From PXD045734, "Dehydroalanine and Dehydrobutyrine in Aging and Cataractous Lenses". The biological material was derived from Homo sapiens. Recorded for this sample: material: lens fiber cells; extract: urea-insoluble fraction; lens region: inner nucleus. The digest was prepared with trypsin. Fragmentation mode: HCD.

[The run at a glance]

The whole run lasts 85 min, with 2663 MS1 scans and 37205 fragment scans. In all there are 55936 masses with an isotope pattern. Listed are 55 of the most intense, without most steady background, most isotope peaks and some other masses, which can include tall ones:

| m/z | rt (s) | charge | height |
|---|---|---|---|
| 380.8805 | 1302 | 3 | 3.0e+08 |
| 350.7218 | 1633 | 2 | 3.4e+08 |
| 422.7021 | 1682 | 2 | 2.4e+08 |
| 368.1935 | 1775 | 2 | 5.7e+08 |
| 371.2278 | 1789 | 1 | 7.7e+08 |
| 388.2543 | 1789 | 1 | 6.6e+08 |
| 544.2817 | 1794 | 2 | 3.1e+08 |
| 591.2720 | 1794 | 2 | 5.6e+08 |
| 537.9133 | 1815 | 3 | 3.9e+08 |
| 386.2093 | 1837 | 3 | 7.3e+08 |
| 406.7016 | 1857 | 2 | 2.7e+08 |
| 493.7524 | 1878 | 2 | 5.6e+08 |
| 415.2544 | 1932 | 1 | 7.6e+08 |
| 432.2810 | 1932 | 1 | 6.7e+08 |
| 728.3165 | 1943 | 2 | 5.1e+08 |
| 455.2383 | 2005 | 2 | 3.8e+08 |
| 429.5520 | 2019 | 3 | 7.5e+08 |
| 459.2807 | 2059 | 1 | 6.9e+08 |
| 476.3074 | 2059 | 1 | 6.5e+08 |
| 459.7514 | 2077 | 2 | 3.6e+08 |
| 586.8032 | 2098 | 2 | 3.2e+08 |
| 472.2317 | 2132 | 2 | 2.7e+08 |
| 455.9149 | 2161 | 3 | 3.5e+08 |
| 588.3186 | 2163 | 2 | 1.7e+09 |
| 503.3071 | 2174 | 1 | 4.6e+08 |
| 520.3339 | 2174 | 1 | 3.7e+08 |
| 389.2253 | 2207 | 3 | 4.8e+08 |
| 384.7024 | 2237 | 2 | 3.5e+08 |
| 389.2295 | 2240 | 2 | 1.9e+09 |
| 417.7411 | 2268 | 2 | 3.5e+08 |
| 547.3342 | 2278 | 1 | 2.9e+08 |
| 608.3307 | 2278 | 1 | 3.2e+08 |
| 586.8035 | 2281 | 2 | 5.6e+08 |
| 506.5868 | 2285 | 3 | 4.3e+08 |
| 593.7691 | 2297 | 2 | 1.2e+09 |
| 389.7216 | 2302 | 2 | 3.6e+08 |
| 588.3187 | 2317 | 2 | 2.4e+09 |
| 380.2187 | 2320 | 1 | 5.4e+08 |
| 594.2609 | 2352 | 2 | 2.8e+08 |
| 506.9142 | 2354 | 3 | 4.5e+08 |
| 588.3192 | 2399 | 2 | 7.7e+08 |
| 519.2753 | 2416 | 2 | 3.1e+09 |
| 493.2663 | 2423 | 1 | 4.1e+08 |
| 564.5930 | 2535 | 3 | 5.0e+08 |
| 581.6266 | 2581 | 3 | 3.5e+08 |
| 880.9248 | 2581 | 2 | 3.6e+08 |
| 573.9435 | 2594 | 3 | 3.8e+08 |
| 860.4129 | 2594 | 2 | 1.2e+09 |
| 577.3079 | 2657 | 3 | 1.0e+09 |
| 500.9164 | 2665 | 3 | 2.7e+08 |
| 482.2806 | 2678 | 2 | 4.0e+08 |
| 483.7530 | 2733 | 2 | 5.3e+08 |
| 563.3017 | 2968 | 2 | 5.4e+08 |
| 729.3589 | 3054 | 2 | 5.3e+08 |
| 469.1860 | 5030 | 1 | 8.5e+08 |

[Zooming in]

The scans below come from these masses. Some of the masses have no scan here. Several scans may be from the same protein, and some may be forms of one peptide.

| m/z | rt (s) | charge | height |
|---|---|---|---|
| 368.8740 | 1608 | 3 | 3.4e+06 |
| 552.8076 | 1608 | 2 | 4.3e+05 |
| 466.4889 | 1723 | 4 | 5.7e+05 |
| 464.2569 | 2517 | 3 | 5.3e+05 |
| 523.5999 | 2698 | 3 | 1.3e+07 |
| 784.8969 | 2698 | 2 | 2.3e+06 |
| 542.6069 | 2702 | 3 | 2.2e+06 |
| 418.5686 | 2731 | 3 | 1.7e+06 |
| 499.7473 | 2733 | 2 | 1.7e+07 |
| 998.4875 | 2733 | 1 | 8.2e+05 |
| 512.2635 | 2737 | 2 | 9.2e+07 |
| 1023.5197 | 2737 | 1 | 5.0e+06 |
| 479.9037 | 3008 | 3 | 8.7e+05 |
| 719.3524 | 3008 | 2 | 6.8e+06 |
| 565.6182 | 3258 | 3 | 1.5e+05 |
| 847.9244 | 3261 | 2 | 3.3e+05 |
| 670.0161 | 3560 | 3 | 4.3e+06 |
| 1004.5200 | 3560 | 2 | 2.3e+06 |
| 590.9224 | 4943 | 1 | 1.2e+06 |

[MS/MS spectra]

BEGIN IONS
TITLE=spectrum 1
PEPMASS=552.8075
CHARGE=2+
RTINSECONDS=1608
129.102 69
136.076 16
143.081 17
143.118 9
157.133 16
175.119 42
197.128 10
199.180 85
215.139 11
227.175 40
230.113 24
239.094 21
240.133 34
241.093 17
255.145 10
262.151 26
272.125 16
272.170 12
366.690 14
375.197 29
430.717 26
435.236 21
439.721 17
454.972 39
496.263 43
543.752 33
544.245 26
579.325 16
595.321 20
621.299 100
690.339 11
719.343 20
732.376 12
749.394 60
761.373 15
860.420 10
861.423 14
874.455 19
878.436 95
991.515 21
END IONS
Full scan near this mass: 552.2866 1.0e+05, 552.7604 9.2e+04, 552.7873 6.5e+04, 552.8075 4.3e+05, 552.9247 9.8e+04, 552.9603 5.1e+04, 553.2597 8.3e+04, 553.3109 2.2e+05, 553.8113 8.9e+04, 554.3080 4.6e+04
Proposed sequence: ILEKGEYPR
ID confidence: high, 99%
Source protein: Beta-crystallin B1 (CRYBB1, P53674)
Annotation: 621.299 [y5]; 878.436 [y7]; 199.180 [a2]; 749.394 [y6]; 496.263 [y8++]; 175.119 [y1]; 227.175 [b2]; 375.197 [y6++]; 430.717 [y7-H2O++]; 435.236 [y3]; 991.515 [y8]; 439.721 [y7++]; 136.076 [Y immonium]; 366.690 [y6-NH3++]; 272.170 [y2]; 255.145 [y2-NH3]; 860.420 [y7-H2O]

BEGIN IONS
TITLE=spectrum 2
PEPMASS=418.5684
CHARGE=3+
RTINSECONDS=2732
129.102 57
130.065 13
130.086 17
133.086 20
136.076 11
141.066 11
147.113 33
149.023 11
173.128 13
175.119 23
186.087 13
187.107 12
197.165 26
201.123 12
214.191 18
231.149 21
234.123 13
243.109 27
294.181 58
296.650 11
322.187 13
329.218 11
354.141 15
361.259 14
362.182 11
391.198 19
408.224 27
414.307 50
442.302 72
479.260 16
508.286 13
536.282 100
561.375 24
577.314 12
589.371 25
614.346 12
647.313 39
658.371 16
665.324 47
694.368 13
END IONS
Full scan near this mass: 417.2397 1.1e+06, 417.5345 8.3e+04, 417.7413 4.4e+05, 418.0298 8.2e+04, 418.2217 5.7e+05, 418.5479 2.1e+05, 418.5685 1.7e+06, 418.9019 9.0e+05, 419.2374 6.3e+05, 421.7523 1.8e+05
Proposed sequence: KISLFEGANFK
ID confidence: high, 99%
Source protein: Beta-crystallin B1 (CRYBB1, P53674)
Annotation: 536.282 [y5]; 442.302 [b4]; 294.181 [y2]; 129.102 [y1-H2O]; 414.307 [a4]; 665.324 [y6]; 647.313 [y6-H2O]; 147.113 [y1]; 408.224 [y3]; 243.109 [internal-GAN]; 589.371 [b5]; 561.375 [a5]; 391.198 [y3-NH3]; 214.191 [a2]; 130.086 [y1-NH3]; 479.260 [y4]; 186.087 [internal-AN]; 173.128 [internal-IS-CO]; 201.123 [internal-IS]; 329.218 [b3]

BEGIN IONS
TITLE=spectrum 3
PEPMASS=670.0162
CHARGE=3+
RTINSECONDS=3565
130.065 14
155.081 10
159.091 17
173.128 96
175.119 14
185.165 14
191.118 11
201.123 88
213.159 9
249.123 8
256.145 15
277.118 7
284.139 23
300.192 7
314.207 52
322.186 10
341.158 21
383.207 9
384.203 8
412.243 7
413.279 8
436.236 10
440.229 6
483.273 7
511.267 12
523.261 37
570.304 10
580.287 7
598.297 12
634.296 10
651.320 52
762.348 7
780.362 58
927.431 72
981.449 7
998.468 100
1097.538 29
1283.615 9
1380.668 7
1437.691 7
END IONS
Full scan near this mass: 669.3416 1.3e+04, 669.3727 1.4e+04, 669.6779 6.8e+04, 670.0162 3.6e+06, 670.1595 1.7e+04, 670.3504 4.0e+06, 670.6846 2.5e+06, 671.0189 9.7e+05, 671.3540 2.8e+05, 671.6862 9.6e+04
Proposed sequence: SIIVSAGPWVAFEQSNFR
ID confidence: high, 99%
Source protein: Beta-crystallin B1 (CRYBB1, P53674)
Annotation: 998.468 [y8]; 173.128 [a2]; 201.123 [b2]; 927.431 [y7]; 780.362 [y6]; 314.207 [b3]; 651.320 [y5]; 523.261 [y4]; 1097.538 [y9]; 284.139 [internal-PW]; 341.158 [internal-GPW]; 159.091 [W immonium]; 256.145 [internal-PW-CO]; 175.119 [y1]; 185.165 [internal-IV-CO]; 634.296 [y5-NH3]; 322.186 [y2]; 155.081 [internal-GP]; 383.207 [internal-PWV]; 213.159 [internal-IV]; 1283.615 [y10]; 249.123 [internal-FE-CO]; 413.279 [b4]; 1380.668 [y11]; 1437.691 [y12]; 762.348 [y6-H2O]; 277.118 [internal-FE]; 300.192 [internal-IVS]; 981.449 [y8-NH3]; 440.229 [internal-GPWV]

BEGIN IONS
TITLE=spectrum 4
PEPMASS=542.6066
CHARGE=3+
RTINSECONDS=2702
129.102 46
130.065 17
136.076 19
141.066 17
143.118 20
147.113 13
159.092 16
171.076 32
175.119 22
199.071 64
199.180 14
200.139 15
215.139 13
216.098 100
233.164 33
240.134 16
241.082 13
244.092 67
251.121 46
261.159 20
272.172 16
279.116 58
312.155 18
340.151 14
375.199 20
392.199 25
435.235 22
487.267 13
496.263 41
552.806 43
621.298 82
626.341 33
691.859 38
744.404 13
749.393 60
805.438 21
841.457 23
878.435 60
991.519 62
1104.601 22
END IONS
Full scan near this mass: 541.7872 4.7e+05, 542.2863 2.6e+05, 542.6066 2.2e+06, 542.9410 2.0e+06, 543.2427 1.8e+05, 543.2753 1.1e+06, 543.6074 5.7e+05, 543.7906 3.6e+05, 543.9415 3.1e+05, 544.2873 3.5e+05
Proposed sequence: GE[+57.0215]MFILEKGEYPR
ID confidence: low, 40%
Lower-ranked matches: [+57.0215]-GEMFILEKGEYPR (very low, 25%)
Source protein: Beta-crystallin B1 (CRYBB1, P53674), if the peptide is right
Annotation for the leading candidate: 216.098 [a2]; 621.298 [y5]; 244.092 [b2]; 991.519 [y8]; 878.435 [y7]; 749.393 [y6]; 279.116 [internal-MF]; 251.121 [internal-MF-CO]; 552.806 [y9++]; 496.263 [y8++]; 691.859 [y11++]; 626.341 [y10++]; 233.164 [internal-FI-CO]; 392.199 [internal-MFI]; 1104.601 [y9]; 435.235 [y3]; 175.119 [y1]; 261.159 [internal-FI]; 375.199 [y6++]; 136.076 [Y immonium]; 272.172 [y2]

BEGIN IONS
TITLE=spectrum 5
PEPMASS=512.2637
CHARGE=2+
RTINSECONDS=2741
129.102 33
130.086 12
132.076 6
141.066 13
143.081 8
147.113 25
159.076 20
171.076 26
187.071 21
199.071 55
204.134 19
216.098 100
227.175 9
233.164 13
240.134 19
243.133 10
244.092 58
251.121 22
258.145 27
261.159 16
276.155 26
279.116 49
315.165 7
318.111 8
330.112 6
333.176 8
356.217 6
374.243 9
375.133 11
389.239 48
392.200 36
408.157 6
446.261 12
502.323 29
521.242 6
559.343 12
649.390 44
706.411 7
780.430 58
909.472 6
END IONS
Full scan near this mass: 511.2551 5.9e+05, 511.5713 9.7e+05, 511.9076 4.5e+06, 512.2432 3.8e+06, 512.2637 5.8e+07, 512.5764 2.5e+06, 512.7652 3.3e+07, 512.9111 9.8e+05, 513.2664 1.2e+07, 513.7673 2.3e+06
Proposed sequence: [+57.0215]-GEMFILEK
ID confidence: fairly high, 85%
Source protein: Beta-crystallin B1 (CRYBB1, P53674)
Annotation: 216.098 [a2]; 244.092 [b2]; 780.430 [y6]; 279.116 [internal-MF]; 389.239 [y3]; 649.390 [y5]; 392.200 [internal-MFI]; 129.102 [y1-H2O]; 502.323 [y4]; 258.145 [y2-H2O]; 276.155 [y2]; 147.113 [y1]; 251.121 [internal-MF-CO]; 261.159 [internal-FI]; 233.164 [internal-FI-CO]; 130.086 [y1-NH3]; 375.133 [b3]; 243.133 [internal-LE]; 227.175 [internal-IL]; 374.243 [internal-FIL]; 521.242 [internal-EMFI]; 408.157 [internal-EMF]; 909.472 [y7]; 356.217 [internal-ILE]

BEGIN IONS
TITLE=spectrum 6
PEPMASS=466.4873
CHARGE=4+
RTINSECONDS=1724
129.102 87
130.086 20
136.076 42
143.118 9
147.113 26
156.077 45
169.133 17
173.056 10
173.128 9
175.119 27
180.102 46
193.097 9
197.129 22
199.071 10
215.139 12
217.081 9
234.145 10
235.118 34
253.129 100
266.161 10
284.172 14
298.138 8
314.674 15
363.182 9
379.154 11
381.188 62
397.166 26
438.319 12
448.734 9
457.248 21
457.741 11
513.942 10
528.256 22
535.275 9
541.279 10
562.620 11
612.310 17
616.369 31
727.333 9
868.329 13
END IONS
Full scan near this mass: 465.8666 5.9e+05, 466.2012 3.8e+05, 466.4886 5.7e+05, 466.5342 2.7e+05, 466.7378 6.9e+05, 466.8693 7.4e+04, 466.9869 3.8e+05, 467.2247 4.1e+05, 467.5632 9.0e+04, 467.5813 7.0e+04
Proposed sequence: LM[+15.9949]SFRPIKM[+15.9949]DAQEHK
ID confidence: very low, 25%
Lower-ranked matches: LMSFRP[+15.9949]IKM[+15.9949]DAQEHK (very low, 15%)
Source protein: Beta-crystallin B1 (CRYBB1, P53674), if the peptide is right
Annotation for the leading candidate: 129.102 [y1-H2O]; 147.113 [y1]; 197.129 [b2-CH4SO]; 130.086 [y1-NH3]; 612.310 [y5]; 284.172 [y2]; 266.161 [y2-H2O]; 541.279 [y4]; 727.333 [y6]

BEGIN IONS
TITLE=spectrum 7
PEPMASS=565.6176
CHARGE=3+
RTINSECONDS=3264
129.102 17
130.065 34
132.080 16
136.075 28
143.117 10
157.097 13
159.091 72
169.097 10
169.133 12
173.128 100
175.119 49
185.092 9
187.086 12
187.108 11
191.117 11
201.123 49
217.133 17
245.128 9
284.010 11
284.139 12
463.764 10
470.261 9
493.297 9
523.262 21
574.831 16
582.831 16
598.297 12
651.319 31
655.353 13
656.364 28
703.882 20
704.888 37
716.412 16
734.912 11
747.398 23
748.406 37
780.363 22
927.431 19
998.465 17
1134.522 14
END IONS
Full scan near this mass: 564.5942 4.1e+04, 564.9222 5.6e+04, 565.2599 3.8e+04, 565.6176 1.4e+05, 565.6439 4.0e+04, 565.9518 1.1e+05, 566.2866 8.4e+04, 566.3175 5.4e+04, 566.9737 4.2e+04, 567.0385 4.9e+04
Relative to scan 3, the neutral mass is about 313.20 Da lighter. The peaks in common include scan 3's y1, y4, y5, y6, y7 and y8.
Proposed sequence: VSAGPWVAFEQSNFR
ID confidence: high, 99%
Source protein: Beta-crystallin B1 (CRYBB1, P53674)
Annotation: 159.091 [W immonium]; 175.119 [y1]; 651.319 [y5]; 780.363 [y6]; 523.262 [y4]; 927.431 [y7]; 998.465 [y8]; 598.297 [b6]; 187.108 [b2]; 169.097 [b2-H2O]

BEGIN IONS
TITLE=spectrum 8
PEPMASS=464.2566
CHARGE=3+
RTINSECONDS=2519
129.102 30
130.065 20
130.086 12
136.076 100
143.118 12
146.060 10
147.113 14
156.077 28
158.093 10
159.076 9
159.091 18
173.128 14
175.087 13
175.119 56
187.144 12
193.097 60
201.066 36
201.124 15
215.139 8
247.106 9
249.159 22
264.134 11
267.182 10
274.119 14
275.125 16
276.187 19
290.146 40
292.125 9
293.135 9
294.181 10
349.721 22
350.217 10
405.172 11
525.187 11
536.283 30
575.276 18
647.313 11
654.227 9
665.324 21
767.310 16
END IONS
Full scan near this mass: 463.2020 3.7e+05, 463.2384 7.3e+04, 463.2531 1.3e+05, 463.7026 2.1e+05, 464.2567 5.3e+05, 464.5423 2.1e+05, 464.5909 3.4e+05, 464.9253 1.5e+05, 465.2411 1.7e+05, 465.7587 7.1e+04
Compared with scan 2, this peptide measures about 137.06 Da heavier. The peaks in common include scan 2's y1, y2, y5 and y6.
Proposed sequence: HKISLFEGANFK
ID confidence: fairly high, 85%
Source protein: Beta-crystallin B1 (CRYBB1, P53674)
Annotation: 129.102 [y1-H2O]; 536.283 [y5]; 665.324 [y6]; 147.113 [y1]; 130.086 [y1-NH3]; 647.313 [y6-H2O]; 294.181 [y2]

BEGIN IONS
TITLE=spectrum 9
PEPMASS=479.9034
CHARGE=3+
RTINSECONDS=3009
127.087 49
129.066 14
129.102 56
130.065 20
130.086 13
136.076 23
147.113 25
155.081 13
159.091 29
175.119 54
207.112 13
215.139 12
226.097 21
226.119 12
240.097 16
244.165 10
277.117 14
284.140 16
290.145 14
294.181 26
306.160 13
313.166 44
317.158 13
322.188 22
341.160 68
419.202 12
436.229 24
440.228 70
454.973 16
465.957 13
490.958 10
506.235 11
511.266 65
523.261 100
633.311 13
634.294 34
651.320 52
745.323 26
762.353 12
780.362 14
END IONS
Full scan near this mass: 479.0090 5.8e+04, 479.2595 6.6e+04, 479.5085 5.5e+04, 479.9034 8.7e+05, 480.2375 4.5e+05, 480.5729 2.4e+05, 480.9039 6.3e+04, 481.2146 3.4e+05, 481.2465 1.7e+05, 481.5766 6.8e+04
Compared with scan 7, the neutral mass is about 257.14 Da lighter. Recurring here: that scan's y1, y4, y5 and y6. Moved by the same mass: scan 7's b6 to 341.160 (b3 here).
Proposed sequence: GPWVAFEQSNFR
ID confidence: high, 99%
Source protein: Beta-crystallin B1 (CRYBB1, P53674)
Annotation: 523.261 [y4]; 440.228 [b4]; 341.160 [b3]; 511.266 [b5]; 175.119 [y1]; 651.320 [y5]; 127.087 [a2]; 313.166 [a3]; 634.294 [y5-NH3]; 159.091 [W immonium]; 436.229 [y3]; 322.188 [y2]; 284.140 [internal-PW]; 780.362 [y6]; 277.117 [internal-FE]; 317.158 [y5-H2O++]; 633.311 [y5-H2O]; 155.081 [b2]; 762.353 [y6-H2O]; 419.202 [y3-NH3]; 506.235 [y4-NH3]

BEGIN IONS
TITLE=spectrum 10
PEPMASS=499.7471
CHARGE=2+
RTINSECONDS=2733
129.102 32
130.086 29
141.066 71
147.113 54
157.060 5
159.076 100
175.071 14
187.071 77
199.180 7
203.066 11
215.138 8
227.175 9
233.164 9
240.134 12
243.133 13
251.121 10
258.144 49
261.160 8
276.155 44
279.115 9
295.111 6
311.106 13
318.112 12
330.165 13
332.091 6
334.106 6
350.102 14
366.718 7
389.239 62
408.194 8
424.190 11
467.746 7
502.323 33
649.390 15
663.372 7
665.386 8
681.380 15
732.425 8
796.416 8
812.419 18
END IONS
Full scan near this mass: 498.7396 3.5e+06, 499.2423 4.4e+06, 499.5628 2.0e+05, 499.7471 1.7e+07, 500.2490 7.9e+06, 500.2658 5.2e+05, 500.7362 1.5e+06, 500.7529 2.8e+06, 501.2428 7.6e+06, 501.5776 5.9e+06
Against scan 5, this peptide measures about 25.03 Da lighter. Recurring here: that scan's y1, y2, y3, y4 and y5. Shifted by that mass: that scan's b3 to 350.102.
Proposed sequence: GEM[+31.9898]FILEK
ID confidence: fairly high, 90%
Source protein: Beta-crystallin B1 (CRYBB1, P53674)
Annotation: 159.076 [a2]; 187.071 [b2]; 389.239 [y3]; 147.113 [y1]; 258.144 [y2-H2O]; 276.155 [y2]; 502.323 [y4]; 129.102 [y1-H2O]; 130.086 [y1-NH3]; 812.419 [y6]; 649.390 [y5]; 350.102 [b3]; 243.133 [internal-LE]; 311.106 [internal-M[+31.9898]F]; 424.190 [internal-M[+31.9898]FI]; 233.164 [internal-FI-CO]; 227.175 [internal-IL]; 261.160 [internal-FI]; 215.138 [internal-LE-CO]; 199.180 [internal-IL-CO]; 332.091 [b3-H2O]

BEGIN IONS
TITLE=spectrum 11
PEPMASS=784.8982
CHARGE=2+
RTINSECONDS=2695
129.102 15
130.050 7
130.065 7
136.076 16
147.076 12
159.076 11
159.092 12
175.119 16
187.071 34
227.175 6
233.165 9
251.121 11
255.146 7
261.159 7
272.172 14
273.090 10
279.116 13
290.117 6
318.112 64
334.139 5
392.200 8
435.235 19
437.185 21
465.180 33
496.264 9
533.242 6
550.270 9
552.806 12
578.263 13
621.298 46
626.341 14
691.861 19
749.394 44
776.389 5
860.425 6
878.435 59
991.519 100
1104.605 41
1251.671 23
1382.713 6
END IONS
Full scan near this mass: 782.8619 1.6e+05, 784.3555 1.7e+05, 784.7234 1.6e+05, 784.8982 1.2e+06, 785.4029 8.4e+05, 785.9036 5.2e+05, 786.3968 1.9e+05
Relative to scan 1, this peptide measures about 464.18 Da heavier. Shared peaks include scan 1's y1, y2, y3, y5, y6, y7, y8 and y8++.
Proposed sequence: GEMFILEKGEYPR
ID confidence: high, 99%
Source protein: Beta-crystallin B1 (CRYBB1, P53674)
Annotation: 991.519 [y8]; 318.112 [b3]; 878.435 [y7]; 621.298 [y5]; 749.394 [y6]; 1104.605 [y9]; 187.071 [b2]; 465.180 [b4]; 1251.671 [y10]; 437.185 [a4]; 691.861 [y11++]; 435.235 [y3]; 136.076 [Y immonium]; 175.119 [y1]; 272.172 [y2]; 626.341 [y10++]; 578.263 [b5]; 279.116 [internal-MF]; 552.806 [y9++]; 251.121 [internal-MF-CO]; 159.076 [a2]; 496.264 [y8++]; 550.270 [a5]; 233.165 [internal-FI-CO]; 392.200 [internal-MFI]; 261.159 [internal-FI]; 255.146 [y2-NH3]; 290.117 [a3]; 1382.713 [y11]; 227.175 [internal-IL]; 860.425 [y7-H2O]

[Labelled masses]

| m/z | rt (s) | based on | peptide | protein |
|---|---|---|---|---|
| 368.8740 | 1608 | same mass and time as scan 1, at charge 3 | ILEKGEYPR | CRYBB1 |
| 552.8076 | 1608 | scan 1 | ILEKGEYPR | CRYBB1 |
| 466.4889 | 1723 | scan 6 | LM[+15.9949]SFRPIKM[+15.9949]DAQEHK (only a guess) | CRYBB1, if the peptide is right |
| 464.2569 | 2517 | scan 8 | HKISLFEGANFK | CRYBB1 |
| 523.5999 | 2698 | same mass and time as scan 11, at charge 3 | GEMFILEKGEYPR | CRYBB1 |
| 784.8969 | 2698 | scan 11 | GEMFILEKGEYPR | CRYBB1 |
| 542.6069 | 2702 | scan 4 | GE[+57.0215]MFILEKGEYPR (only a guess) | CRYBB1, if the peptide is right |
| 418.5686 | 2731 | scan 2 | KISLFEGANFK | CRYBB1 |
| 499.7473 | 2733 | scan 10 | GEM[+31.9898]FILEK | CRYBB1 |
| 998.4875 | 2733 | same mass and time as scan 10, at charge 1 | GEM[+31.9898]FILEK | CRYBB1 |
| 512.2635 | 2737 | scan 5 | [+57.0215]-GEMFILEK | CRYBB1 |
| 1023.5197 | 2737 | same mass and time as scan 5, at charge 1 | [+57.0215]-GEMFILEK | CRYBB1 |
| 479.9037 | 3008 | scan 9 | GPWVAFEQSNFR | CRYBB1 |
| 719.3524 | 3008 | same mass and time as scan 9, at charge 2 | GPWVAFEQSNFR | CRYBB1 |
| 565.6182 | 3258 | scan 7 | VSAGPWVAFEQSNFR | CRYBB1 |
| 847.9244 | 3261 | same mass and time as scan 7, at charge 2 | VSAGPWVAFEQSNFR | CRYBB1 |
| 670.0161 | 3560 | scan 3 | SIIVSAGPWVAFEQSNFR | CRYBB1 |
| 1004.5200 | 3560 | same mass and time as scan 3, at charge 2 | SIIVSAGPWVAFEQSNFR | CRYBB1 |
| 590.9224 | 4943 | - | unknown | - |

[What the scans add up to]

- Scans 1, 2, 3, 5, 7, 8, 9, 10 and 11: 8 peptides of Beta-crystallin B1 (CRYBB1, P53674). These scans cover residues 93-123 and 149-160 of its 252 residues. Scans 4 and 6 may belong here too.